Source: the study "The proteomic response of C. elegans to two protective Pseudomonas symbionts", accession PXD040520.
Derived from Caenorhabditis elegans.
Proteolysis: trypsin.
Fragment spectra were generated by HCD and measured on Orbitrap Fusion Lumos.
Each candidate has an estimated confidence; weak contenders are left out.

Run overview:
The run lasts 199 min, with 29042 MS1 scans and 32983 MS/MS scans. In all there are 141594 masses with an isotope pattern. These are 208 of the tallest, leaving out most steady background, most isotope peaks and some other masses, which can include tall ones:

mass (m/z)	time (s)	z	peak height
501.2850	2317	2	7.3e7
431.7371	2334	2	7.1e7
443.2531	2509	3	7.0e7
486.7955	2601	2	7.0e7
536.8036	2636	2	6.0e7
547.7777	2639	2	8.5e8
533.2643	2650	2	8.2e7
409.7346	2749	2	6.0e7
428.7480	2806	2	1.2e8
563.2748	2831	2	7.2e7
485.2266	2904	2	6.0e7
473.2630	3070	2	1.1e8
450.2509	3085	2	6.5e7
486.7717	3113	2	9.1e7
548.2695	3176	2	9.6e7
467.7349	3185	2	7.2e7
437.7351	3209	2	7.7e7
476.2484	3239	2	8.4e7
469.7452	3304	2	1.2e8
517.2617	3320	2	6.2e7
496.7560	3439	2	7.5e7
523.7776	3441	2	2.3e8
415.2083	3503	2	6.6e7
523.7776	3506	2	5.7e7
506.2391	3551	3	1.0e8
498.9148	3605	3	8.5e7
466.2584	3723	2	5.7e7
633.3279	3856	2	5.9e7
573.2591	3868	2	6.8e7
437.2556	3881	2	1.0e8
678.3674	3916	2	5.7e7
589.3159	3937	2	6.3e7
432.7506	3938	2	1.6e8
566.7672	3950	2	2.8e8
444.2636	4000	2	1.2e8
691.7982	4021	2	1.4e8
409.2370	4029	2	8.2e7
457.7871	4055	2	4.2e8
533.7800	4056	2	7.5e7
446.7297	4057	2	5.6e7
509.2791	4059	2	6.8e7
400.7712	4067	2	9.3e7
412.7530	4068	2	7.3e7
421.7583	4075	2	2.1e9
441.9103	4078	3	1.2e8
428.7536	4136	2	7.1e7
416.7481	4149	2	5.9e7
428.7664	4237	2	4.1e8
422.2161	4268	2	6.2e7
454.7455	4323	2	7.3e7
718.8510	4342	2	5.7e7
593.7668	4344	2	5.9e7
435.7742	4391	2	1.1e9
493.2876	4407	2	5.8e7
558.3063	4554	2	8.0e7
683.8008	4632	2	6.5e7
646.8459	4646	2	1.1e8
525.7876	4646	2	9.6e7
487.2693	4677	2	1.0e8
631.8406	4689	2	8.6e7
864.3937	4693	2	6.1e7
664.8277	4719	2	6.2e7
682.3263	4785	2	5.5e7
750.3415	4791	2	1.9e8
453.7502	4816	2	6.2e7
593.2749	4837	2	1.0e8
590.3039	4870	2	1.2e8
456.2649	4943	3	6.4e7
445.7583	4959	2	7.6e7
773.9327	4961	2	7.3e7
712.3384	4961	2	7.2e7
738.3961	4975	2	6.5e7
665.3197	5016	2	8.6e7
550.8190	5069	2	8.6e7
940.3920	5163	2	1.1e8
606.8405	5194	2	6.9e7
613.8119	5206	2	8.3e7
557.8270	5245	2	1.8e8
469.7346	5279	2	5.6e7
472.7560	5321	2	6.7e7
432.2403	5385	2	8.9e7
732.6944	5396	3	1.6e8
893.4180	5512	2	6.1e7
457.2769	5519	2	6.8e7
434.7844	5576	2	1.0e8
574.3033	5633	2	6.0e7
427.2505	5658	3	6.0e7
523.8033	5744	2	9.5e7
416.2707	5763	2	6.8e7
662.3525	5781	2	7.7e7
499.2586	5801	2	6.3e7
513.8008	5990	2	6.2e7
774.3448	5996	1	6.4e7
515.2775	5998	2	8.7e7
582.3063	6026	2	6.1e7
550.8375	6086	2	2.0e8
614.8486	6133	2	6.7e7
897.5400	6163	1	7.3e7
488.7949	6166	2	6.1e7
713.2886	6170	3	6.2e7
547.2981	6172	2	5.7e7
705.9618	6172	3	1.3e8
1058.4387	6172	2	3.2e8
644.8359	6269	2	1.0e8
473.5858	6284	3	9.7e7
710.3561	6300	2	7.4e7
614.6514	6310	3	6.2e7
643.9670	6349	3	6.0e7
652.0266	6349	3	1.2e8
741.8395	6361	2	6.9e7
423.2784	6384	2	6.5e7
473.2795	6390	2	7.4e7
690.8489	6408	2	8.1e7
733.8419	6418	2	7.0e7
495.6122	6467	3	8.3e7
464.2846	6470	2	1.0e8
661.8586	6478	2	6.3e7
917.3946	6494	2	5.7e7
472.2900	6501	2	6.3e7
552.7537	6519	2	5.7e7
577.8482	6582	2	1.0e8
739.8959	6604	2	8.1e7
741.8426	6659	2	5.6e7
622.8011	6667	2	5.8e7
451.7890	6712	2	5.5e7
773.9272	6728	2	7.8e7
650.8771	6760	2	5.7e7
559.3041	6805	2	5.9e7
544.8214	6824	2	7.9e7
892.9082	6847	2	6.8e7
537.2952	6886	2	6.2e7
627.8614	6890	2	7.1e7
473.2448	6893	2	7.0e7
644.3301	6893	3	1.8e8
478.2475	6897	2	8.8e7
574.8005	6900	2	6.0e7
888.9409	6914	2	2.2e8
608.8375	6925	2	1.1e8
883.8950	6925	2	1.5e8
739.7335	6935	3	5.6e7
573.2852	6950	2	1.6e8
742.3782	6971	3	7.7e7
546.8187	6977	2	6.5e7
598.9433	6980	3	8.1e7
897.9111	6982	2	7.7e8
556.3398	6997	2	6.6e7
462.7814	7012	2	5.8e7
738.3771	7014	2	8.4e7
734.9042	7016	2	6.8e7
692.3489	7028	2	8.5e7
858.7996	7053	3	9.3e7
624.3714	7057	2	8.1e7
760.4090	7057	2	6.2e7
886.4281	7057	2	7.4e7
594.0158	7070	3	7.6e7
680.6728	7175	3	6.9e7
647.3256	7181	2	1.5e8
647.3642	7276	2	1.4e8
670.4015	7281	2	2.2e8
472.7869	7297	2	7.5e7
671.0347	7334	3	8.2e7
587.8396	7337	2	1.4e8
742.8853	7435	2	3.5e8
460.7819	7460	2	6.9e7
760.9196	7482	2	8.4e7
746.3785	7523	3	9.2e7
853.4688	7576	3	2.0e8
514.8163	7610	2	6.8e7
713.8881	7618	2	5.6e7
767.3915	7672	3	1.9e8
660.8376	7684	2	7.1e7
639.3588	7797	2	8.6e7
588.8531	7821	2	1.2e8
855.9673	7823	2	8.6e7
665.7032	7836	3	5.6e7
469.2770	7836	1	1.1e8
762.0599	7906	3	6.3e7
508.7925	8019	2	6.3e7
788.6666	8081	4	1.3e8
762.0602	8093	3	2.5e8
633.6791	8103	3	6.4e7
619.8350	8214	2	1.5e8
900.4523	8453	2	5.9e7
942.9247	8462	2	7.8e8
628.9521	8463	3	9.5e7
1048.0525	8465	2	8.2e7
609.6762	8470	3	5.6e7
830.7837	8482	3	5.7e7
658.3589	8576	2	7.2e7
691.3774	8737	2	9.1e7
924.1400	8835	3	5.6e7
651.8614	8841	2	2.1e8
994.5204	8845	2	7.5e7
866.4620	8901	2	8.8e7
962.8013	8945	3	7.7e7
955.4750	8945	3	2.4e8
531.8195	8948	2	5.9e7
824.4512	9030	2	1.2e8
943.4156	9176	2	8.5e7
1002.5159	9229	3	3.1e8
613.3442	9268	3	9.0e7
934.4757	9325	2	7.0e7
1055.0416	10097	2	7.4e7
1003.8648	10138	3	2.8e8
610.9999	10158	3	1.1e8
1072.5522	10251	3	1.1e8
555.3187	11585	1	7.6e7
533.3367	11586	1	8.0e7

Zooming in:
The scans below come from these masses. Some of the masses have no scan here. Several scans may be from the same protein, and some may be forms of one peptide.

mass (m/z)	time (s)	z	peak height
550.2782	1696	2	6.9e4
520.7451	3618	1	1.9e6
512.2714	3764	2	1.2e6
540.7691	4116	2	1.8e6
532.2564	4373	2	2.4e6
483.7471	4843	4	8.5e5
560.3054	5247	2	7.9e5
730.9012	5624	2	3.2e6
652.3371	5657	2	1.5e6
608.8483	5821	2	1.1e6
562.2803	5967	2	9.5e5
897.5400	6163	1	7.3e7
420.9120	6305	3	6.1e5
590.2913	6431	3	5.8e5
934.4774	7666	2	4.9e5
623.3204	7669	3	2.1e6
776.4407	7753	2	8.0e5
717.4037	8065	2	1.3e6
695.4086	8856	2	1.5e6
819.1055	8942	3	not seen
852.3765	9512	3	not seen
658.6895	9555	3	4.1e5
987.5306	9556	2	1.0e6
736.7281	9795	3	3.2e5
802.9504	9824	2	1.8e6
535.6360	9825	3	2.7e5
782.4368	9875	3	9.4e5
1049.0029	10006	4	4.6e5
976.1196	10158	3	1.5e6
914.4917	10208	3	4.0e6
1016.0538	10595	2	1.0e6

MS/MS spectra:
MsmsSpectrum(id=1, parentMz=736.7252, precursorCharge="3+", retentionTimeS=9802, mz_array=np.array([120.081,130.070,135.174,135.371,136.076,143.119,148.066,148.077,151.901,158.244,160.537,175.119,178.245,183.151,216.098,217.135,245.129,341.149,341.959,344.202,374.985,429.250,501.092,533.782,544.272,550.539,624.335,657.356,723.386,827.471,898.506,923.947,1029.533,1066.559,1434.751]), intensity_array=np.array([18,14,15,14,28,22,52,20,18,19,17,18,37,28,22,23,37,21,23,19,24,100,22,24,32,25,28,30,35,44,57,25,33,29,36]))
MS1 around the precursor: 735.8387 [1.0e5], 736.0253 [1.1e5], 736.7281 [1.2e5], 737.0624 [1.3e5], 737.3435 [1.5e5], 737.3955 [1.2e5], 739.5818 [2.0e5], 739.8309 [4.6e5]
Peaks accounted for:
* 429.250 = y_4
* 544.272 = y_5 +D
* 657.356 = y_6 +L
* 827.471 = y_8 +GL
* 898.506 = y_9 +A
* 1029.533 = y_10 +M
* 341.149 = b_3 +NPE
* 624.335 = b_6 +ILG
* 1066.559 = b_10
What it could be:
* NPEILGVTNQLMAGLLDPANK 90%
From: TOG domain-containing protein (gcn-1, B3CJ34)

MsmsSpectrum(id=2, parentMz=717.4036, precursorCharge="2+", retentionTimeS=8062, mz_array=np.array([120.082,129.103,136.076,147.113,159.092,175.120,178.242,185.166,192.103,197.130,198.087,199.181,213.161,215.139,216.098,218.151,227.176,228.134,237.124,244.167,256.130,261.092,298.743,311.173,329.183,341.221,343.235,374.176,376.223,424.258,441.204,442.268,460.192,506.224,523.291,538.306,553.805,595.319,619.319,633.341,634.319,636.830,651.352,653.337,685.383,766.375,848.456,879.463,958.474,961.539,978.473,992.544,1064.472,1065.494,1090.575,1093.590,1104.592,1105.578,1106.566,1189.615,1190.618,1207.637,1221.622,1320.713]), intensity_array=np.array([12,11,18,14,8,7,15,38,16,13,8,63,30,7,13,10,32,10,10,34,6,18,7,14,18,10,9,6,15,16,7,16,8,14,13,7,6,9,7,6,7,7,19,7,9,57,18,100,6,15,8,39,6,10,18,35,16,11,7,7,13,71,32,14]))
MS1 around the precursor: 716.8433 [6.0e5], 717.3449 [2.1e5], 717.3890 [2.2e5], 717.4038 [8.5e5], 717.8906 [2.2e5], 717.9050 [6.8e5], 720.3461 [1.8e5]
Peaks accounted for:
* 147.113 = y_1 +K
* 218.151 = y_2 +A
* 376.223 = y_4 +SA
* 523.291 = y_5 +F
* 651.352 = y_6 +Q
* 766.375 = y_7 +D
* 879.463 = y_8 +L
* 992.544 = y_9 +L
* 1093.590 = y_10 +T
* 1207.637 = y_11 +N
* 1320.713 = y_12 +L
* 227.176 = b_2 +IL
* 341.221 = b_3 +N
* 442.268 = b_4 +T
* 129.103 = y_1-H2O
* 633.341 = y_6-H2O
* 634.319 = y_6-NH3
* 1189.615 = y_11-H2O
* 1190.618 = y_11-NH3
* 595.319 = y_11-H2O++
* 424.258 = b_4-H2O
* 199.181 = a_2
* 197.130 = internal TL-H2O
* 198.087 = internal NT-H2O
* 215.139 = internal TL
* 216.098 = internal NT
* 228.134 = internal LN
* 311.173 = internal LNT-H2O
* 329.183 = internal LNT
* 120.082 = immonium F
What it could be:
* ILNTLLDQFSAAK 99%
From: TOG domain-containing protein (gcn-1, B3CJ34)

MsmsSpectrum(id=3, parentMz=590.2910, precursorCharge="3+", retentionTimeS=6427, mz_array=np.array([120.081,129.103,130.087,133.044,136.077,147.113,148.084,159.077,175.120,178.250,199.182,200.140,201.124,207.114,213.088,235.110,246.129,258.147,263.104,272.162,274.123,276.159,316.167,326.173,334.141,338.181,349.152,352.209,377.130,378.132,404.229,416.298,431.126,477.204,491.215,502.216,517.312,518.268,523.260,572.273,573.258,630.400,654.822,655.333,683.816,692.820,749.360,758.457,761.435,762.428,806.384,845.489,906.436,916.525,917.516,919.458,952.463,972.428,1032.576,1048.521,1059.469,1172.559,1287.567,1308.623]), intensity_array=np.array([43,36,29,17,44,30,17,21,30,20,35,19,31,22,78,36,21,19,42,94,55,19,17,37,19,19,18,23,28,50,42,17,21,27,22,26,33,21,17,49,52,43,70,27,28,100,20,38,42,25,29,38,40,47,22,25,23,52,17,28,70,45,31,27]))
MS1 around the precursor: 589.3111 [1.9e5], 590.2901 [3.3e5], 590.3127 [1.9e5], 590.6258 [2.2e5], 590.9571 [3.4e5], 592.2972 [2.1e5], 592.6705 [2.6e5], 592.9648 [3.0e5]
Peaks accounted for:
* 147.113 = y_1 +K
* 276.159 = y_2 +E
* 655.333 = y_5 +EHI
* 972.428 = y_8 +SDD
* 1059.469 = y_9 +S
* 1172.559 = y_10 +L
* 1287.567 = y_11 +D
* 692.820 = y_12++ +P
* 749.360 = y_13++ +I
* 159.077 = b_2 +TG
* 272.162 = b_3 +I
* 129.103 = y_1-H2O
* 130.087 = y_1-NH3
* 258.147 = y_2-H2O
* 683.816 = y_12-H2O++
* 326.173 = internal IPD
What it could be:
* TGIIPDLSSDDEHIEK 99%
From: Protein PFC0760c-like (CELE_T12D8.9, G5EFT0)

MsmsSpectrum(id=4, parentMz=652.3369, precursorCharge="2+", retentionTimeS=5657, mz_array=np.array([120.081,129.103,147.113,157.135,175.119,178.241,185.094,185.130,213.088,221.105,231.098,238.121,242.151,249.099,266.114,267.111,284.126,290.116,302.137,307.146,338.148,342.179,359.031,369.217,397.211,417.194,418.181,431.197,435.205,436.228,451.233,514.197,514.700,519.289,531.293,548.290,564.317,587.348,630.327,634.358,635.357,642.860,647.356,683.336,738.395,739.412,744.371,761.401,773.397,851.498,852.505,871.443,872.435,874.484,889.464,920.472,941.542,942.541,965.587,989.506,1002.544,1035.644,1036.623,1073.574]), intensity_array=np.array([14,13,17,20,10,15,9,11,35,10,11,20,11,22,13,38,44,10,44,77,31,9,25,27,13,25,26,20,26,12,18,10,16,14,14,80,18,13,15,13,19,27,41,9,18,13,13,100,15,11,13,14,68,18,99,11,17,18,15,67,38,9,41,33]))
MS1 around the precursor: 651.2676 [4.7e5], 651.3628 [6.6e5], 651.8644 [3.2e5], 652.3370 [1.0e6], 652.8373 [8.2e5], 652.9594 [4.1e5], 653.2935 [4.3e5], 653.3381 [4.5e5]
Peaks accounted for:
* 147.113 = y_1 +K
* 307.146 = y_2 +C[+57.0215]
* 435.205 = y_3 +Q
* 548.290 = y_4 +L
* 647.356 = y_5 +V
* 761.401 = y_6 +N
* 889.464 = y_7 +Q
* 1002.544 = y_8 +I
* 1073.574 = y_9 +A
* 231.098 = b_2 +ET
* 302.137 = b_3 +A
* 129.103 = y_1-H2O
* 290.116 = y_2-NH3
* 417.194 = y_3-H2O
* 418.181 = y_3-NH3
* 630.327 = y_5-NH3
* 744.371 = y_6-NH3
* 872.435 = y_7-NH3
* 213.088 = b_2-H2O
* 284.126 = b_3-H2O
* 397.211 = b_4-H2O
* 157.135 = internal AI-CO
* 185.130 = internal AI
* 242.151 = internal IQ
* 342.179 = internal QNV
What it could be:
* ETAIQNVLQC[+57.0215]K 99%
From: TOG domain-containing protein (gcn-1, B3CJ34)

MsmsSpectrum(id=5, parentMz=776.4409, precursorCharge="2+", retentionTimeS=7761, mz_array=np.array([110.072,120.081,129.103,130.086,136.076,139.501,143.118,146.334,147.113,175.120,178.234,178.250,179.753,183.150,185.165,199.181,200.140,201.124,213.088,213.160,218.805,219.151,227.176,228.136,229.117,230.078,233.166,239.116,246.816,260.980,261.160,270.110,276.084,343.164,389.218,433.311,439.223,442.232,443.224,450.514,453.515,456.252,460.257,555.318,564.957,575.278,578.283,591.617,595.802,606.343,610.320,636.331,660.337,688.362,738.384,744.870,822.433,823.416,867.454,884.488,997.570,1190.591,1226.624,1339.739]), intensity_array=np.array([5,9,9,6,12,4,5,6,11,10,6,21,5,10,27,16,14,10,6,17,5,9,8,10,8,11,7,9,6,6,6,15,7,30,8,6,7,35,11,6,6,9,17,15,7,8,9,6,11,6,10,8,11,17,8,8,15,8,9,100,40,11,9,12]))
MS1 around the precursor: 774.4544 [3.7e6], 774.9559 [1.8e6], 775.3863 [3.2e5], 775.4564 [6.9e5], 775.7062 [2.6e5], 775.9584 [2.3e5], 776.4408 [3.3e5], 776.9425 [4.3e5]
Peaks accounted for:
* 147.113 = y_1 +K
* 389.218 = y_3 +NQ
* 460.257 = y_4 +A
* 575.278 = y_5 +D
* 688.362 = y_6 +L
* 884.488 = y_8 +PV
* 997.570 = y_9 +L
* 1339.739 = y_12 +NDI
* 213.160 = b_2 +VI
* 442.232 = b_4 +ND
* 555.318 = b_5 +I
* 129.103 = y_1-H2O
* 130.086 = y_1-NH3
* 443.224 = y_4-NH3
* 867.454 = y_8-NH3
* 185.165 = a_2
* 199.181 = internal IL-CO
* 200.140 = internal IN-CO
* 227.176 = internal IL
* 228.136 = internal IN
* 230.078 = internal ND
* 343.164 = internal IND
* 610.320 = internal PVLDAN
What it could be:
* VINDILPVLDANQK 99%
From: TOG domain-containing protein (gcn-1, B3CJ34)

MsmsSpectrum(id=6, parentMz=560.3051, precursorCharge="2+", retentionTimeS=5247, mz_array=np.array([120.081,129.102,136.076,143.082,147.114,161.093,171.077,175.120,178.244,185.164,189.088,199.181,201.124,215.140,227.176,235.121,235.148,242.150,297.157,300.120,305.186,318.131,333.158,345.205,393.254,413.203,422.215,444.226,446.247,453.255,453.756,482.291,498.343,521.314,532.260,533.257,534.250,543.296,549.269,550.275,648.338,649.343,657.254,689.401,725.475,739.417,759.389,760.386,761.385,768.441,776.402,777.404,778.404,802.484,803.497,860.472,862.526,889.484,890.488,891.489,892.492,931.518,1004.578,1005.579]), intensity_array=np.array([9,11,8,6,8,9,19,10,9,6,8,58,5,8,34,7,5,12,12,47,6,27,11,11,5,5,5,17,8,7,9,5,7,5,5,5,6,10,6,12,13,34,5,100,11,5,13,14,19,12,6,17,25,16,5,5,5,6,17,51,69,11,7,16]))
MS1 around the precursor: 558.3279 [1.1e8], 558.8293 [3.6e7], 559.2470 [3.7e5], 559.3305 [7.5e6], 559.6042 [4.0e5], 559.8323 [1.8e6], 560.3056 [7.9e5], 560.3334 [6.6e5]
Peaks accounted for:
* 147.114 = y_1 +K
* 393.254 = y_3 +FV
* 521.314 = y_4 +Q
* 689.401 = y_6 +PA
* 345.205 = y_6++
* 802.484 = y_7 +I
* 931.518 = y_8 +E
* 189.088 = b_2 +ST
* 318.131 = b_3 +E
* 129.102 = y_1-H2O
* 171.077 = b_2-H2O
* 300.120 = b_3-H2O
* 413.203 = b_4-H2O
* 161.093 = a_2
* 297.157 = internal PAQ
* 444.226 = internal PAQF
* 543.296 = internal PAQFV
* 120.081 = immonium F
What it could be:
* STEIPAQFVK 99%
From: TOG domain-containing protein (gcn-1, B3CJ34)

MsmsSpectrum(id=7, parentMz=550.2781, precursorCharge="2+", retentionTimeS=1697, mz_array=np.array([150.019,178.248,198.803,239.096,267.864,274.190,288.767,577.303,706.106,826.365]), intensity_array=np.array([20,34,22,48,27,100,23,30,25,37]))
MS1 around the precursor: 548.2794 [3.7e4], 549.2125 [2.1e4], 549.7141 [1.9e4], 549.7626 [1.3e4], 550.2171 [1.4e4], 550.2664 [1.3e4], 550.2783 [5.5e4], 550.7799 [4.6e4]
Peaks accounted for:
* 274.190 = y_2 +VR
* 577.303 = y_5 +STD
* 826.365 = b_8
What it could be:
* SLNHASTDVR 50%
From: TOG domain-containing protein (gcn-1, B3CJ34), if the peptide is right

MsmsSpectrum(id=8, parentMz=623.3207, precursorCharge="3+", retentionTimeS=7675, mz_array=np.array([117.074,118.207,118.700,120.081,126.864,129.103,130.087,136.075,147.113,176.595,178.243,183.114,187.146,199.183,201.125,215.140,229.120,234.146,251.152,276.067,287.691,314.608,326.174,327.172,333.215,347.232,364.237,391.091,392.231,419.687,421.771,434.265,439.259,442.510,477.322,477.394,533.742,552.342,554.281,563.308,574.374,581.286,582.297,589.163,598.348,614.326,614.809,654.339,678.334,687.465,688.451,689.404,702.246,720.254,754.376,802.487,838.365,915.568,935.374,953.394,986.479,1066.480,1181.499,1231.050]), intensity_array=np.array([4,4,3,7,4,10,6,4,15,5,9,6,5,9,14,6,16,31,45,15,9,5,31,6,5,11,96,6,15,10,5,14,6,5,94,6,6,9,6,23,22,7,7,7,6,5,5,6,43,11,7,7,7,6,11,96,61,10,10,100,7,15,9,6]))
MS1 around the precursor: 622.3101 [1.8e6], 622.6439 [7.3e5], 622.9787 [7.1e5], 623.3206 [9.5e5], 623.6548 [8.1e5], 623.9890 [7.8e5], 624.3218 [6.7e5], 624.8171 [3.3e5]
Peaks accounted for:
* 147.113 = y_1 +K
* 234.146 = y_2 +S
* 347.232 = y_3 +I
* 434.265 = y_4 +S
* 563.308 = y_5 +E
* 678.334 = y_6 +D
* 838.365 = y_7 +C[+57.0215]
* 419.687 = y_7++
* 953.394 = y_8 +D
* 1066.480 = y_9 +I
* 533.742 = y_9++
* 1181.499 = y_10 +D
* 251.152 = b_2 +LH
* 364.237 = b_3 +I
* 477.322 = b_4 +L
* 574.374 = b_5 +P
* 287.691 = b_5++
* 687.465 = b_6 +L
* 802.487 = b_7 +D
* 915.568 = b_8 +I
* 129.103 = y_1-H2O
* 130.087 = y_1-NH3
* 117.074 = b_2-H2O++
* 183.114 = internal SI-H2O
* 201.125 = internal SI
* 229.120 = internal LD
* 276.067 = internal DC[+57.0215]
* 326.174 = internal PLD
* 439.259 = internal LPLD
* 554.281 = internal PLDID
What it could be:
* LHILPLDIDC[+57.0215]DESISK 99%
From: DeHydrogenases, Short chain (CELE_F20G2.2, Q93545)

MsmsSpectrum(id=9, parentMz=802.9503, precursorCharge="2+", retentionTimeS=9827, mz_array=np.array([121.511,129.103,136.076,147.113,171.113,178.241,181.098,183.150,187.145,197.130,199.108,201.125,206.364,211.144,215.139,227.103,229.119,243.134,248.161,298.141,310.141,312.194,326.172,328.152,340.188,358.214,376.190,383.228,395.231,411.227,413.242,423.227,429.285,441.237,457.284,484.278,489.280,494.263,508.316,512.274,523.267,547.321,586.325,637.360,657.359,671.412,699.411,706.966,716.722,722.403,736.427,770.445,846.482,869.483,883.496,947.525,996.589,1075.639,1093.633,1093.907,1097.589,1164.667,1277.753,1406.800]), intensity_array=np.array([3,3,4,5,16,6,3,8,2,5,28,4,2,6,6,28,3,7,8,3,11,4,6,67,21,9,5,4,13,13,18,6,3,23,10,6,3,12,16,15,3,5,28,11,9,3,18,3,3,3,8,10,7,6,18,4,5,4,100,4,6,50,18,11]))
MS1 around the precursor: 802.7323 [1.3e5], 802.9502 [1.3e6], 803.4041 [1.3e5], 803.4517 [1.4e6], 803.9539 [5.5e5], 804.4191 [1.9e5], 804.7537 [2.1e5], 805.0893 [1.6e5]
Peaks accounted for:
* 147.113 = y_1 +K
* 248.161 = y_2 +T
* 395.231 = y_3 +F
* 508.316 = y_4 +I
* 637.360 = y_5 +E
* 736.427 = y_6 +V
* 883.496 = y_7 +F
* 996.589 = y_8 +I
* 1093.633 = y_9 +P
* 547.321 = y_9++
* 1164.667 = y_10 +A
* 1277.753 = y_11 +I
* 1406.800 = y_12 +E
* 199.108 = b_2 +TP
* 328.152 = b_3 +E
* 441.237 = b_4 +I
* 512.274 = b_5 +A
* 722.403 = b_7 +PI
* 869.483 = b_8 +F
* 1097.589 = b_10 +VE
* 129.103 = y_1-H2O
* 181.098 = b_2-H2O
* 310.141 = b_3-H2O
* 423.227 = b_4-H2O
* 494.263 = b_5-H2O
* 171.113 = a_2
* 413.242 = a_4
* 484.278 = a_5
* 183.150 = internal PI-CO
* 201.125 = internal VE-CO
* 211.144 = internal PI
* 215.139 = internal EI-CO
* 227.103 = internal PE
* 229.119 = internal VE
* 243.134 = internal EI
* 340.188 = internal PEI
* 358.214 = internal PIF
* 376.190 = internal FVE
* 411.227 = internal PEIA
* 457.284 = internal PIFV
* 586.325 = internal PIFVE
* 699.411 = internal PIFVEI
What it could be:
* TPEIAPIFVEIFTK 99%
From: TOG domain-containing protein (gcn-1, B3CJ34)

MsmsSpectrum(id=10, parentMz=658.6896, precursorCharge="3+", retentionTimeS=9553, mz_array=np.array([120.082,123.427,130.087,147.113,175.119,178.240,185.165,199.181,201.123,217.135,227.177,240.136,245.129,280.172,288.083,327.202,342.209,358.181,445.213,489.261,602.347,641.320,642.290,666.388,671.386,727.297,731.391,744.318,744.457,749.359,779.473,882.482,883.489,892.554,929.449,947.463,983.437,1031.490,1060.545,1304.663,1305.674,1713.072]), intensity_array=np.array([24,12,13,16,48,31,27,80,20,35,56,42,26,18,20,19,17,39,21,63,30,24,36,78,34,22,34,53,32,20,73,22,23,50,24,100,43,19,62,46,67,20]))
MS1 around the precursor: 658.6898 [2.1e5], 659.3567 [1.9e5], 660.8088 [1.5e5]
Peaks accounted for:
* 147.113 = y_1 +K
* 666.388 = y_6
* 779.473 = y_7 +L
* 892.554 = y_8 +L
* 744.318 = b_7
* 983.437 = b_10 +PAA
* 130.087 = y_1-NH3
* 201.123 = y_2-NH3
* 727.297 = b_7-NH3
* 240.136 = internal PAA
* 120.082 = immonium F
What it could be:
* ASQDENVPAAVLLSTFIAK 90%
From: TOG domain-containing protein (gcn-1, B3CJ34)

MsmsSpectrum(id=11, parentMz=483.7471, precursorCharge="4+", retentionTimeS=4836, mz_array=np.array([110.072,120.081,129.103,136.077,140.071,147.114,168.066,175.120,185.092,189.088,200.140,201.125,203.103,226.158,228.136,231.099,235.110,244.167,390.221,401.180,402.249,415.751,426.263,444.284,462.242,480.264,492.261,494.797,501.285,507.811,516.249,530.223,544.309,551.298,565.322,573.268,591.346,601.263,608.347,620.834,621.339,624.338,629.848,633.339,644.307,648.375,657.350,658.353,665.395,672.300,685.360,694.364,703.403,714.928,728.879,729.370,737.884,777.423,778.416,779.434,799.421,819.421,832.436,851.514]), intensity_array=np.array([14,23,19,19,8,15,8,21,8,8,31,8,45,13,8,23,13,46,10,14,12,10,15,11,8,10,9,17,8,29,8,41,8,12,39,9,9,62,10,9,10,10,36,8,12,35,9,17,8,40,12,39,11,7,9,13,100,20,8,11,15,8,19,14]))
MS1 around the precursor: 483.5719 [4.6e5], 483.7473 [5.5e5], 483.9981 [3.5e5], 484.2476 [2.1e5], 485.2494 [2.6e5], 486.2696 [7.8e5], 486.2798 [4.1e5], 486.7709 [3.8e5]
Peaks accounted for:
* 175.120 = y_1 +R
* 415.751 = y_6++
* 507.811 = y_8++ +AL
* 565.322 = y_9++ +D
* 629.848 = y_10++ +E
* 694.364 = y_11++ +E
* 737.884 = y_12++ +S
* 492.261 = y_12+++
* 231.099 = b_2 +TE
* 685.360 = y_5-NH3
* 620.834 = y_10-H2O++
* 621.339 = y_10-NH3++
* 728.879 = y_12-H2O++
* 729.370 = y_12-NH3++
* 203.103 = a_2
What it could be:
* TENLSEEDALKEEIRR 99%
From: TOG domain-containing protein (gcn-1, B3CJ34)

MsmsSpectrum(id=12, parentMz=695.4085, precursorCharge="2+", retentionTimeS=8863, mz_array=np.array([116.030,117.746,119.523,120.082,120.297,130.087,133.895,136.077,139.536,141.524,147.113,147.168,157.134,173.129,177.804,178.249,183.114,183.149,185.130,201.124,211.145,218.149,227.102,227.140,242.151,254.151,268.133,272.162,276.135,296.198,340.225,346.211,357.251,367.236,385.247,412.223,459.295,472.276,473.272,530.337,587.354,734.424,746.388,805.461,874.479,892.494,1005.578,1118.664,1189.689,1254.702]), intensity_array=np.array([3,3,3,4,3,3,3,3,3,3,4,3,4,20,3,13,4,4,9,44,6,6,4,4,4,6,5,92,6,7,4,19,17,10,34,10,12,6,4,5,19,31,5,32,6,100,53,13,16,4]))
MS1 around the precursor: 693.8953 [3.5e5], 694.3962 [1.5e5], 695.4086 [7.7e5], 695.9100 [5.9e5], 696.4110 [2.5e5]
Peaks accounted for:
* 147.113 = y_1 +K
* 218.149 = y_2 +A
* 346.211 = y_4 +GA
* 459.295 = y_5 +L
* 530.337 = y_6 +A
* 587.354 = y_7 +G
* 734.424 = y_8 +F
* 805.461 = y_9 +A
* 892.494 = y_10 +S
* 1005.578 = y_11 +I
* 1118.664 = y_12 +L
* 201.124 = b_2 +SL
* 272.162 = b_3 +A
* 385.247 = b_4 +L
* 130.087 = y_1-NH3
* 874.479 = y_10-H2O
* 183.114 = b_2-H2O
* 254.151 = b_3-H2O
* 367.236 = b_4-H2O
* 173.129 = a_2
* 357.251 = a_4
* 157.134 = internal LA-CO
* 185.130 = internal LA
* 242.151 = internal GAL
* 276.135 = internal AFG
* 120.082 = immonium F
What it could be:
* SLALISAFGALGAAK 99%
From: TOG domain-containing protein (gcn-1, B3CJ34)

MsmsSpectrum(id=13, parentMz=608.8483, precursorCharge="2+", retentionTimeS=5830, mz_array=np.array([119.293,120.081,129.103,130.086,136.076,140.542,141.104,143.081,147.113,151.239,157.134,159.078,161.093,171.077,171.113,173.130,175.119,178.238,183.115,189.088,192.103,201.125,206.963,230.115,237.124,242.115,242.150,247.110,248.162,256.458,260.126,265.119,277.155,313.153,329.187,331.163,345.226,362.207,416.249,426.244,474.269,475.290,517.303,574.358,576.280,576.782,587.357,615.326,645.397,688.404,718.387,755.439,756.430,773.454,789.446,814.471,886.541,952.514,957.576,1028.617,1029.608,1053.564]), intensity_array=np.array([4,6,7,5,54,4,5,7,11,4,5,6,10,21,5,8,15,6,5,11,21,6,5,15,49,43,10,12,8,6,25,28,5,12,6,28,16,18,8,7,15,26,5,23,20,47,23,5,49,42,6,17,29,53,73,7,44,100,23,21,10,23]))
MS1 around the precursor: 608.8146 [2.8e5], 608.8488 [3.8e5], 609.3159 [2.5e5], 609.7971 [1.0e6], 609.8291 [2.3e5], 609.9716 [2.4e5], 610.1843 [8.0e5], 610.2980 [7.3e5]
Peaks accounted for:
* 147.113 = y_1 +K
* 248.162 = y_2 +T
* 362.207 = y_3 +N
* 475.290 = y_4 +L
* 574.358 = y_5 +V
* 645.397 = y_6 +A
* 773.454 = y_7 +Q
* 886.541 = y_8 +L
* 957.576 = y_9 +A
* 1028.617 = y_10 +A
* 189.088 = b_2 +TS
* 260.126 = b_3 +A
* 331.163 = b_4 +A
* 129.103 = y_1-H2O
* 130.086 = y_1-NH3
* 755.439 = y_7-H2O
* 756.430 = y_7-NH3
* 171.077 = b_2-H2O
* 242.115 = b_3-H2O
* 313.153 = b_4-H2O
* 952.514 = b_10-NH3
* 1053.564 = b_11-NH3
* 161.093 = a_2
* 143.081 = internal AA
* 159.078 = internal SA
* 171.113 = internal AV
* 230.115 = internal SAA
* 242.150 = internal LQ
What it could be:
* TSAALQAVLNTK 99%
From: TOG domain-containing protein (gcn-1, B3CJ34)

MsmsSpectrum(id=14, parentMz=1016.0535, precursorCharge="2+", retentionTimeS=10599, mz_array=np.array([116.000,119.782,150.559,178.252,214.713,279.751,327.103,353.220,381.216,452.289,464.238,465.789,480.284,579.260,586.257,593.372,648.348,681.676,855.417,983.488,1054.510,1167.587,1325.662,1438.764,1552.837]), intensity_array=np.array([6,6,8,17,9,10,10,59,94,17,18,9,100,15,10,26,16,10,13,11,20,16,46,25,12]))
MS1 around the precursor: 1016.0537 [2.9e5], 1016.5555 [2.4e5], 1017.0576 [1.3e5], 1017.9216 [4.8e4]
Peaks accounted for:
* 464.238 = y_4
* 579.260 = y_5 +D
* 855.417 = y_7 +YI
* 983.488 = y_8 +Q
* 1054.510 = y_9 +A
* 1167.587 = y_10 +L
* 1325.662 = y_12 +GT
* 1438.764 = y_13 +L
* 381.216 = b_4
* 480.284 = b_5 +V
* 593.372 = b_6 +L
* 353.220 = a_4
* 452.289 = a_5
What it could be:
* [-17.0265]-QGLVVLLGTLAQYIDSTEK 99%
From: TOG domain-containing protein (gcn-1, B3CJ34)

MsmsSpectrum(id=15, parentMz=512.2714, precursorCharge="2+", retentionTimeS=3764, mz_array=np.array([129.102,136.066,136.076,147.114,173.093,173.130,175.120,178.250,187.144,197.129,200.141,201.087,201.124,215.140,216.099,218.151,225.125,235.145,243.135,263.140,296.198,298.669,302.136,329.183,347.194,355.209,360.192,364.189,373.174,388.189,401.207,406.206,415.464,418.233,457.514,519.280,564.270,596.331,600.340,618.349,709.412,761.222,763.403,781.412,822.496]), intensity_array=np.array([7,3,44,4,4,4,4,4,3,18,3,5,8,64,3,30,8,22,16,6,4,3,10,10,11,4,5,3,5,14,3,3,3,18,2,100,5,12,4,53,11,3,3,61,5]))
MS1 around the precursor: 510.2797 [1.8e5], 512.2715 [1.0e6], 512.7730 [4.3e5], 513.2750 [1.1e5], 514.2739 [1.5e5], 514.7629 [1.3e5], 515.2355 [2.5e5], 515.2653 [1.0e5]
Peaks accounted for:
* 147.114 = y_1 +K
* 218.151 = y_2 +A
* 347.194 = y_3 +E
* 418.233 = y_4 +A
* 519.280 = y_5 +T
* 618.349 = y_6 +V
* 781.412 = y_7 +Y
* 243.135 = b_2 +EL
* 129.102 = y_1-H2O
* 200.141 = y_2-H2O
* 201.124 = y_2-NH3
* 329.183 = y_3-H2O
* 401.207 = y_4-NH3
* 600.340 = y_6-H2O
* 763.403 = y_7-H2O
* 225.125 = b_2-H2O
* 388.189 = b_3-H2O
* 215.140 = a_2
* 173.093 = internal TA
* 201.087 = internal AE
* 235.145 = internal YV-CO
* 263.140 = internal YV
* 302.136 = internal TAE
* 364.189 = internal YVT
* 373.174 = internal TAEA
* 136.076 = immonium Y
What it could be:
* ELYVTAEAK 99%
From: TOG domain-containing protein (gcn-1, B3CJ34)

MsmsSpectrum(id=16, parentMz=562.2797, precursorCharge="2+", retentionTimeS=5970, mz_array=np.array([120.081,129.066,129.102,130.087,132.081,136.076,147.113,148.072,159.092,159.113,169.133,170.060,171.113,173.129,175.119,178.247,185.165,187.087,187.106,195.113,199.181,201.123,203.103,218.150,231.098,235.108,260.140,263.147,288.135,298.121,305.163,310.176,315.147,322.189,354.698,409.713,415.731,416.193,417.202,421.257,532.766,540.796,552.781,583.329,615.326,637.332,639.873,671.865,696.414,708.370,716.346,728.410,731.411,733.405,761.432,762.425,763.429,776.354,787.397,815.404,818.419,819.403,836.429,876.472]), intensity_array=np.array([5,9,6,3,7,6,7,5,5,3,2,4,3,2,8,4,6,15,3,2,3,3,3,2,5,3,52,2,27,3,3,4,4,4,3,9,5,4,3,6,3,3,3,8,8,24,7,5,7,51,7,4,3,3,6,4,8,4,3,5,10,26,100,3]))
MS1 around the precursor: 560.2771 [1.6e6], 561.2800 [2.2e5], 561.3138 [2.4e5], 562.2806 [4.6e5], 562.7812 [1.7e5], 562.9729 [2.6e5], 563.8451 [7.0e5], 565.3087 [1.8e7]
Peaks accounted for:
* 175.119 = y_1 +R
* 322.189 = y_2 +F
* 421.257 = y_3 +V
* 637.332 = y_5 +SE
* 708.370 = y_6 +A
* 836.429 = y_7 +Q
* 288.135 = b_2 +TW
* 416.193 = b_3 +Q
* 305.163 = y_2-NH3
* 818.419 = y_7-H2O
* 819.403 = y_7-NH3
* 409.713 = y_7-H2O++
* 260.140 = a_2
* 315.147 = internal WQ
* 120.081 = immonium F
* 159.092 = immonium W
What it could be:
* TWQASEVFR 99%
From: TOG domain-containing protein (gcn-1, B3CJ34)

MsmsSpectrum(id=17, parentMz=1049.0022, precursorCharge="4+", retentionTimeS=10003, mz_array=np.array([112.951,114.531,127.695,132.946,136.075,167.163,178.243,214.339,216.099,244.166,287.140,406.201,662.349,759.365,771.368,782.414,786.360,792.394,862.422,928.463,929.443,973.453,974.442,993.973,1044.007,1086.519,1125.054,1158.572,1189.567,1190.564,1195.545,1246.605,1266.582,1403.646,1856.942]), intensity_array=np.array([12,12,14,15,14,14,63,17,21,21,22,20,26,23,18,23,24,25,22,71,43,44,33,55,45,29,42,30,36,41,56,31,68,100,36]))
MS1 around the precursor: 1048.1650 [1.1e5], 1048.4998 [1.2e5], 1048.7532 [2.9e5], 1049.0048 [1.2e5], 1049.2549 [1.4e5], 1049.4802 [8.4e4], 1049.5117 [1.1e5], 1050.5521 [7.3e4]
Peaks accounted for:
* 662.349 = y_6
* 1195.545 = y_11
* 1266.582 = y_12 +A
* 1403.646 = y_13 +H
* 928.463 = y_17++
* 993.973 = y_18++ +M
* 1125.054 = y_20++ +YV
* 1189.567 = y_21++ +E
* 216.099 = b_3 +SGA
* 287.140 = b_4 +A
* 973.453 = b_10
* 1086.519 = b_11 +L
* 759.365 = y_7-H2O
* 1044.007 = prec-H2O++++
* 406.201 = internal LEY
* 136.075 = immonium Y
What it could be:
* SGAAQGLC[+57.0215]EVLAGAGTEQLEYVMPEIIHATESTDVSAETR picked at isotope +2 90%
From: TOG domain-containing protein (gcn-1, B3CJ34)

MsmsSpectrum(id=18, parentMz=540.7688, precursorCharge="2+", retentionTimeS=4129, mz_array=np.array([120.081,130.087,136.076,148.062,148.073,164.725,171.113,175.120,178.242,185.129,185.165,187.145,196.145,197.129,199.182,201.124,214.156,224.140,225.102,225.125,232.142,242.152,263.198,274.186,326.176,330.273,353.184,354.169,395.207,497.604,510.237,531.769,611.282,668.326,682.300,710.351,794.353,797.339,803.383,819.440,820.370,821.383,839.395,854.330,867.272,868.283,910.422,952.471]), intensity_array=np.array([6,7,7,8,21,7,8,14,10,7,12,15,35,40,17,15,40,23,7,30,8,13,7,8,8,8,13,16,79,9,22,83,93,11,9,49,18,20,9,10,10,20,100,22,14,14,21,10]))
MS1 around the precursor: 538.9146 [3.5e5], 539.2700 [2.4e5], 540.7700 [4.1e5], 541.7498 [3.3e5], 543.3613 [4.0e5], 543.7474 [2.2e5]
Peaks accounted for:
* 175.120 = y_1 +R
* 232.142 = y_2 +G
* 395.207 = y_3 +Y
* 510.237 = y_4 +D
* 611.282 = y_5 +T
* 710.351 = y_6 +V
* 839.395 = y_7 +E
* 242.152 = b_2 +QL
* 821.383 = y_7-H2O
* 224.140 = b_2-H2O
* 225.125 = b_2-NH3
* 353.184 = b_3-H2O
* 354.169 = b_3-NH3
* 668.326 = b_6-H2O
* 214.156 = a_2
* 531.769 = prec-H2O++
* 201.124 = internal VT
* 136.076 = immonium Y
What it could be:
* QLEVTDYGR 99%
From: TOG domain-containing protein (gcn-1, B3CJ34)

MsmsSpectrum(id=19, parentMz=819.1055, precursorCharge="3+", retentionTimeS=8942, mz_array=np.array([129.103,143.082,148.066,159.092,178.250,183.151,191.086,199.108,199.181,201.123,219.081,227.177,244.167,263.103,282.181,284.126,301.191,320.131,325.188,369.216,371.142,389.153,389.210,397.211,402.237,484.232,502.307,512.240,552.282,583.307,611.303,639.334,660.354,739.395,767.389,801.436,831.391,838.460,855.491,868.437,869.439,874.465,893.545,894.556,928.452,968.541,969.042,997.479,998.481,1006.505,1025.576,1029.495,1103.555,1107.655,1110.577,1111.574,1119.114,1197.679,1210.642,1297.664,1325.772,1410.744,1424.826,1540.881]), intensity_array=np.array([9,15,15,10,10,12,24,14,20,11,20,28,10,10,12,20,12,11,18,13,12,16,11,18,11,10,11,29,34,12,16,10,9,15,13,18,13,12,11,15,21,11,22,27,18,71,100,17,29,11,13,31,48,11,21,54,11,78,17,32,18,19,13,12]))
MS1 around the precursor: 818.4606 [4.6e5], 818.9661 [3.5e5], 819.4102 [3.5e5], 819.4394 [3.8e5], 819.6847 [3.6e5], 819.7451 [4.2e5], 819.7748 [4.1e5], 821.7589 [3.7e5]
Peaks accounted for:
* 244.167 = y_2 +PK
* 301.191 = y_3 +G
* 402.237 = y_4 +T
* 874.465 = y_8
* 1197.679 = y_11 +PLL
* 1325.772 = y_12 +K
* 855.491 = y_16++
* 968.541 = y_18++ +PE
* 1119.114 = y_21++ +TSL
* 219.081 = b_2 +SM
* 320.131 = b_3 +T
* 129.103 = y_1-H2O
* 389.153 = b_4-H2O
* 191.086 = a_2
* 284.126 = internal PEG
* 397.211 = internal LPEG
* 512.240 = internal PEGID
* 611.303 = internal PEGIDV
* 969.042 = y_18++ isotope
What it could be:
* SMTSLPEGIDVKPLLTELETGPK 99%
From: TOG domain-containing protein (gcn-1, B3CJ34)

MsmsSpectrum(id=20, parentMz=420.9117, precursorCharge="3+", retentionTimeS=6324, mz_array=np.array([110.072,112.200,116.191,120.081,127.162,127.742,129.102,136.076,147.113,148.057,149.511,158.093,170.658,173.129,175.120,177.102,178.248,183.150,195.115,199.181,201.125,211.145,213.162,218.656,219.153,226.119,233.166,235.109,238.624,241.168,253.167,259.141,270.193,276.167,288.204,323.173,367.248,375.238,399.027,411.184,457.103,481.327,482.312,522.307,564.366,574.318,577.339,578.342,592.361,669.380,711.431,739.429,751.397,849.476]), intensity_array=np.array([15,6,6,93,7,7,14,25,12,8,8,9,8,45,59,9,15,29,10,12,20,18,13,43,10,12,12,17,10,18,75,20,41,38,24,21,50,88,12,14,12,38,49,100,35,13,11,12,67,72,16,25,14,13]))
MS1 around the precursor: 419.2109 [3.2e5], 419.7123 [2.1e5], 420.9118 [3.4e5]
Peaks accounted for:
* 175.120 = y_1 +R
* 276.167 = y_2 +T
* 375.238 = y_3 +V
* 522.307 = y_4 +F
* 669.380 = y_5 +F
* 574.318 = y_9++
* 270.193 = b_2 +LR
* 367.248 = b_3 +P
* 592.361 = b_5 +PQ
* 739.429 = b_6 +F
* 158.093 = y_1-NH3
* 259.141 = y_2-NH3
* 253.167 = b_2-NH3
* 564.366 = a_5
* 711.431 = a_6
* 173.129 = internal VT-CO
* 195.115 = internal PP
* 201.125 = internal VT
* 226.119 = internal PQ
* 323.173 = internal PPQ
* 120.081 = immonium F
What it could be:
* LRPPQFFVTR 99%
From: TOG domain-containing protein (gcn-1, B3CJ34)

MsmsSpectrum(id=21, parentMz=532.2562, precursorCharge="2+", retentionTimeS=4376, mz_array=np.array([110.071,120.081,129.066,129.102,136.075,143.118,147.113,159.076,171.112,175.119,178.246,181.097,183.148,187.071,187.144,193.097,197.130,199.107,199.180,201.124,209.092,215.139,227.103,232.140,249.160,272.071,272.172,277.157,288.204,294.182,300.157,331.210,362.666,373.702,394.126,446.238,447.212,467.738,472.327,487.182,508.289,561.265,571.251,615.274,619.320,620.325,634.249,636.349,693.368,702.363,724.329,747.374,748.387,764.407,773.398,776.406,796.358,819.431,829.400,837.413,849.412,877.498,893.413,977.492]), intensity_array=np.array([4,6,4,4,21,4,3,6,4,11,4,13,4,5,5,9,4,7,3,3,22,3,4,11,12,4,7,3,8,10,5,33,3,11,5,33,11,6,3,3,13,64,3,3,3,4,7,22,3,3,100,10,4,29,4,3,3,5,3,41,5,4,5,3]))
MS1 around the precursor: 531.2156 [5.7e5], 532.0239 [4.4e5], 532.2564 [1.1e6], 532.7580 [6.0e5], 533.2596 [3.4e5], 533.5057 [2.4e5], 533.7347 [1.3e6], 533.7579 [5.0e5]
Peaks accounted for:
* 175.119 = y_1 +R
* 232.140 = y_2 +G
* 331.210 = y_3 +V
* 446.238 = y_4 +D
* 561.265 = y_5 +D
* 724.329 = y_6 +Y
* 362.666 = y_6++
* 837.413 = y_7 +I
* 467.738 = y_8++ +P
* 227.103 = b_2 +EP
* 209.092 = b_2-H2O
* 199.107 = a_2
* 249.160 = internal IY-CO
* 277.157 = internal IY
* 394.126 = internal YDD
* 136.075 = immonium Y
What it could be:
* EPIYDDVGR 99%
From: TOG domain-containing protein (gcn-1, B3CJ34)

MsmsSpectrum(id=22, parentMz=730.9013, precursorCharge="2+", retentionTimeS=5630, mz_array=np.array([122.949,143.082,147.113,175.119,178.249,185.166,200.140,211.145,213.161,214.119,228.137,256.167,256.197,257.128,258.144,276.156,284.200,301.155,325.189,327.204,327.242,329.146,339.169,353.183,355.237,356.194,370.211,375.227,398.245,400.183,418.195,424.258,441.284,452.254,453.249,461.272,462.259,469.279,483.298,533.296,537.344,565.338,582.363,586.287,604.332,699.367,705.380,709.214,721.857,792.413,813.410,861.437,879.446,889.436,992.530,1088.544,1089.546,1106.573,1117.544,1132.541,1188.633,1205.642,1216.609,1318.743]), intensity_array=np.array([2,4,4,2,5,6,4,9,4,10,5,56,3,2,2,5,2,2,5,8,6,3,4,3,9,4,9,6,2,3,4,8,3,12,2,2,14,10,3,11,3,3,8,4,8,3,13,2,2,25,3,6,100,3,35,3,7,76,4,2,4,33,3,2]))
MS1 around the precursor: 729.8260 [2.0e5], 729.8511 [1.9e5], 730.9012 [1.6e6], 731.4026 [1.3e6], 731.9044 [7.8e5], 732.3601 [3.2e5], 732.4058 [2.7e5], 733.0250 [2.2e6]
Peaks accounted for:
* 147.113 = y_1 +K
* 276.156 = y_2 +E
* 375.227 = y_3 +V
* 462.259 = y_4 +S
* 533.296 = y_5 +A
* 604.332 = y_6 +A
* 705.380 = y_7 +T
* 792.413 = y_8 +S
* 879.446 = y_9 +S
* 992.530 = y_10 +I
* 1106.573 = y_11 +N
* 1205.642 = y_12 +V
* 143.082 = b_2 +AA
* 256.167 = b_3 +I
* 355.237 = b_4 +V
* 469.279 = b_5 +N
* 582.363 = b_6 +I
* 258.144 = y_2-H2O
* 861.437 = y_9-H2O
* 1089.546 = y_11-NH3
* 452.254 = b_5-NH3
* 565.338 = b_6-NH3
* 327.242 = a_4
* 441.284 = a_5
* 185.166 = internal IV-CO
* 200.140 = internal NI-CO
* 213.161 = internal IV
* 214.119 = internal VN
* 228.137 = internal NI
* 284.200 = internal AIV
* 327.204 = internal IVN
* 398.245 = internal AIVN
What it could be:
* AAIVNISSTAASVEK 99%
From: DeHydrogenases, Short chain (CELE_F20G2.2, Q93545)

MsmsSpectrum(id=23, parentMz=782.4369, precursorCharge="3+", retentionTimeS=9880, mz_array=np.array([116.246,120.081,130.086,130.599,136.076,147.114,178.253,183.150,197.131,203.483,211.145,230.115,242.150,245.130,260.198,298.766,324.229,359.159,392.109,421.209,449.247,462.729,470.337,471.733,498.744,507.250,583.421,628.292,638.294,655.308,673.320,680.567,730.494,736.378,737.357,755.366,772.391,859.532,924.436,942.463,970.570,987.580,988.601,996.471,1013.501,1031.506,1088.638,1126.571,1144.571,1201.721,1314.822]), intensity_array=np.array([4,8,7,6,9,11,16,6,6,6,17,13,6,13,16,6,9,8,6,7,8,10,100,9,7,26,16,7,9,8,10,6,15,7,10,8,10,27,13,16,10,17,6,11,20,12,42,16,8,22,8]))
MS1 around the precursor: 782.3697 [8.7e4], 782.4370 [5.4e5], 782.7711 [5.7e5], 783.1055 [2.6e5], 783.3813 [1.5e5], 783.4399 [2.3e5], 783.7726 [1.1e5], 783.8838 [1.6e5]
Peaks accounted for:
* 147.114 = y_1 +K
* 260.198 = y_2 +L
* 470.337 = y_4 +PL
* 583.421 = y_5 +L
* 730.494 = y_6 +F
* 859.532 = y_7 +E
* 987.580 = y_8 +Q
* 1088.638 = y_9 +T
* 1201.721 = y_10 +I
* 1314.822 = y_11 +L
* 242.150 = b_2 +QL
* 673.320 = b_6
* 772.391 = b_7 +V
* 1031.506 = b_10 +STA
* 130.086 = y_1-NH3
* 970.570 = y_8-NH3
* 655.308 = b_6-H2O
* 755.366 = b_7-NH3
* 942.463 = b_9-H2O
* 1013.501 = b_10-H2O
* 1126.571 = b_11-H2O
* 183.150 = internal LP-CO
* 211.145 = internal LP
* 230.115 = internal TQ
* 324.229 = internal LPL
* 359.159 = internal TQE
* 120.081 = immonium F
What it could be:
* QLETNSVSTALITQEFLPLLK 99%
From: DeHydrogenases, Short chain (CELE_F20G2.2, Q93545)

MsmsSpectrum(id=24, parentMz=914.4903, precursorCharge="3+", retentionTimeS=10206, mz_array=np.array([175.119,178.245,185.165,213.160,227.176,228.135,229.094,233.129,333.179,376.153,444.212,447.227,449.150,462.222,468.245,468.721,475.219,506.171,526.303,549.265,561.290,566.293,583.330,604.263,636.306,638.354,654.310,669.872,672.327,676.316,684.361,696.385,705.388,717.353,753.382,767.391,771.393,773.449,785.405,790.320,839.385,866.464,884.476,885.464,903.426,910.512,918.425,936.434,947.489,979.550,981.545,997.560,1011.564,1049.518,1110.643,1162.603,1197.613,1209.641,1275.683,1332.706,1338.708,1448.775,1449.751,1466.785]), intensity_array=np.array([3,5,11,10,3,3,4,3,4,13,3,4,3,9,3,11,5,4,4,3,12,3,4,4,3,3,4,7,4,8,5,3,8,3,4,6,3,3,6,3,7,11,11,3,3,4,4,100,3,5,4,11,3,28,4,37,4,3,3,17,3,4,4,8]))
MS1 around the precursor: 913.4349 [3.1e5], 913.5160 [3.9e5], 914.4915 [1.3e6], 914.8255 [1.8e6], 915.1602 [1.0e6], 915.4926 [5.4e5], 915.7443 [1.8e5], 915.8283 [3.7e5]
Peaks accounted for:
* 333.179 = y_3 +GEK
* 462.222 = y_4 +E
* 561.290 = y_5 +V
* 676.316 = y_6 +D
* 839.385 = y_7 +Y
* 936.434 = y_8 +P
* 468.721 = y_8++
* 1049.518 = y_9 +L
* 1162.603 = y_10 +L
* 1275.683 = y_11 +I
* 638.354 = y_11++
* 1332.706 = y_12 +G
* 213.160 = b_2 +LV
* 684.361 = b_7
* 785.405 = b_8 +T
* 884.476 = b_9 +V
* 997.560 = b_10 +L
* 1110.643 = b_11 +L
* 1466.785 = b_15
* 444.212 = y_4-H2O
* 918.425 = y_8-H2O
* 767.391 = b_8-H2O
* 866.464 = b_9-H2O
* 979.550 = b_10-H2O
* 1448.775 = b_15-H2O
* 1449.751 = b_15-NH3
* 185.165 = a_2
* 227.176 = internal LL
* 228.135 = internal LN
* 229.094 = internal NN
* 376.153 = internal PYD
* 475.219 = internal PYDV
* 604.263 = internal PYDVE
What it could be:
* LVGEDGLTVLLNNAGILLPYDVEGEK 99%
From: DeHydrogenases, Short chain (CELE_F20G2.2, Q93545)

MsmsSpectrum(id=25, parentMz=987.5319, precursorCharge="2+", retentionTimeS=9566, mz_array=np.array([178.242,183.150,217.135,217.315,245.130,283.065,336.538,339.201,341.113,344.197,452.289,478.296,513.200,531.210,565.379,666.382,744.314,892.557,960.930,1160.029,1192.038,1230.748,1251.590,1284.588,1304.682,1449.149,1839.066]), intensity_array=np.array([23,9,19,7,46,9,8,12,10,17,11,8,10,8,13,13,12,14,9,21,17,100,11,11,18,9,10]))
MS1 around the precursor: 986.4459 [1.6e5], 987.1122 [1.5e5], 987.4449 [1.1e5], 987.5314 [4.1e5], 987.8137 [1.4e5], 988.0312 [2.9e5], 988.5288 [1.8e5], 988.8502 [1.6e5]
The same neutral mass as scan 10, at another charge and at about the same time. Recurring here: scan 10's b_7, y_6 and y_8.
Peaks accounted for:
* 478.296 = y_4
* 666.382 = y_6 +ST
* 892.557 = y_8 +LL
* 1230.748 = y_12
* 531.210 = b_5
* 744.314 = b_7 +NV
* 513.200 = b_5-H2O
* 339.201 = internal VPAA
* 452.289 = internal PAAVL
What it could be:
* ASQDENVPAAVLLSTFIAK 90%
From: TOG domain-containing protein (gcn-1, B3CJ34)

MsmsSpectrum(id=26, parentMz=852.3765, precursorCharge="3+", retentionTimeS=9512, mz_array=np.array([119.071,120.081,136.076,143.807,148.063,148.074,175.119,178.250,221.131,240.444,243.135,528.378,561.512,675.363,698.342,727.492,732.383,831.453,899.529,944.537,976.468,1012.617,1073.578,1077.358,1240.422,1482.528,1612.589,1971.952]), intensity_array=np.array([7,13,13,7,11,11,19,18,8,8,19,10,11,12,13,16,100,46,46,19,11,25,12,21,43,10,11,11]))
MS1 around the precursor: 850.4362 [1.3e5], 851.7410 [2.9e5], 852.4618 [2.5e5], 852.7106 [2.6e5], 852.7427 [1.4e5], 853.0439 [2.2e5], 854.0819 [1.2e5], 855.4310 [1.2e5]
Peaks accounted for:
* 175.119 = y_1 +R
* 675.363 = y_5
* 732.383 = y_6 +G
* 831.453 = y_7 +V
* 944.537 = y_8 +L
* 1073.578 = y_9 +E
* 1077.358 = b_9
* 1240.422 = b_10 +Y
* 1482.528 = b_12 +LE
* 243.135 = internal LE
* 120.081 = immonium F
* 136.076 = immonium Y
What it could be:
* DAC[+57.0215]FEHSDDYLEELVGSNWLR 90%
From: TOG domain-containing protein (gcn-1, B3CJ34)

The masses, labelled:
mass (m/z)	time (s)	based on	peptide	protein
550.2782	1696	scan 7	SLNHASTDVR (only a guess)	gcn-1, if the peptide is right
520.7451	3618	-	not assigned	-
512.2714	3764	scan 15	ELYVTAEAK	gcn-1
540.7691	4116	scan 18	QLEVTDYGR	gcn-1
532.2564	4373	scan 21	EPIYDDVGR	gcn-1
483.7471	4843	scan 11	TENLSEEDALKEEIRR	gcn-1
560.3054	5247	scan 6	STEIPAQFVK	gcn-1
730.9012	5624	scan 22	AAIVNISSTAASVEK	DeHydrogenases, Short chain (Q93545)
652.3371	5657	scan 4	ETAIQNVLQC[+57.0215]K	gcn-1
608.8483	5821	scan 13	TSAALQAVLNTK	gcn-1
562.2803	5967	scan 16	TWQASEVFR	gcn-1
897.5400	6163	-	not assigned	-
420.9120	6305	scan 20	LRPPQFFVTR	gcn-1
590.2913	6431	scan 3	TGIIPDLSSDDEHIEK	Protein PFC0760c-like (G5EFT0)
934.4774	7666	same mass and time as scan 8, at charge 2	LHILPLDIDC[+57.0215]DESISK	DeHydrogenases, Short chain (Q93545)
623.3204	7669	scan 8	LHILPLDIDC[+57.0215]DESISK	DeHydrogenases, Short chain (Q93545)
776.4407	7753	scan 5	VINDILPVLDANQK	gcn-1
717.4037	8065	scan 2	ILNTLLDQFSAAK	gcn-1
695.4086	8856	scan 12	SLALISAFGALGAAK	gcn-1
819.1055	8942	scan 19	SMTSLPEGIDVKPLLTELETGPK	gcn-1
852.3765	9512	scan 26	DAC[+57.0215]FEHSDDYLEELVGSNWLR	gcn-1
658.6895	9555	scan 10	ASQDENVPAAVLLSTFIAK	gcn-1
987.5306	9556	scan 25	ASQDENVPAAVLLSTFIAK	gcn-1
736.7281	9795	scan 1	NPEILGVTNQLMAGLLDPANK	gcn-1
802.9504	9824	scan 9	TPEIAPIFVEIFTK	gcn-1
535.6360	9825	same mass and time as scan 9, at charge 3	TPEIAPIFVEIFTK	gcn-1
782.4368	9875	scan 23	QLETNSVSTALITQEFLPLLK	DeHydrogenases, Short chain (Q93545)
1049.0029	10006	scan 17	SGAAQGLC[+57.0215]EVLAGAGTEQLEYVMPEIIHATESTDVSAETR picked at isotope +2	gcn-1
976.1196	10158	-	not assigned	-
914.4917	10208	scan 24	LVGEDGLTVLLNNAGILLPYDVEGEK	DeHydrogenases, Short chain (Q93545)
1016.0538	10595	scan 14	[-17.0265]-QGLVVLLGTLAQYIDSTEK	gcn-1

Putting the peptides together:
- Scans 1, 2, 4, 5, 6, 9, 10, 11, 12, 13, 14, 15, 16, 17, 18, 19, 20, 21, 25 and 26: 19 peptides of TOG domain-containing protein (gcn-1, B3CJ34). These scans cover residues 15-30, 58-67, 208-236, 243-252, 345-357, 455-477, 682-701, 735-743, 828-836, 884-904, 1186-1194, 1287-1305, 1540-1572, 1687-1726, 1933-1946 and 2128-2146 of its 2634 residues. Scan 7 may belong here too.
- Scans 8, 22, 23 and 24: 4 peptides of DeHydrogenases, Short chain (CELE_F20G2.2, Q93545). These scans cover residues 53-68, 76-101, 109-129 and 145-159 of its 249 residues.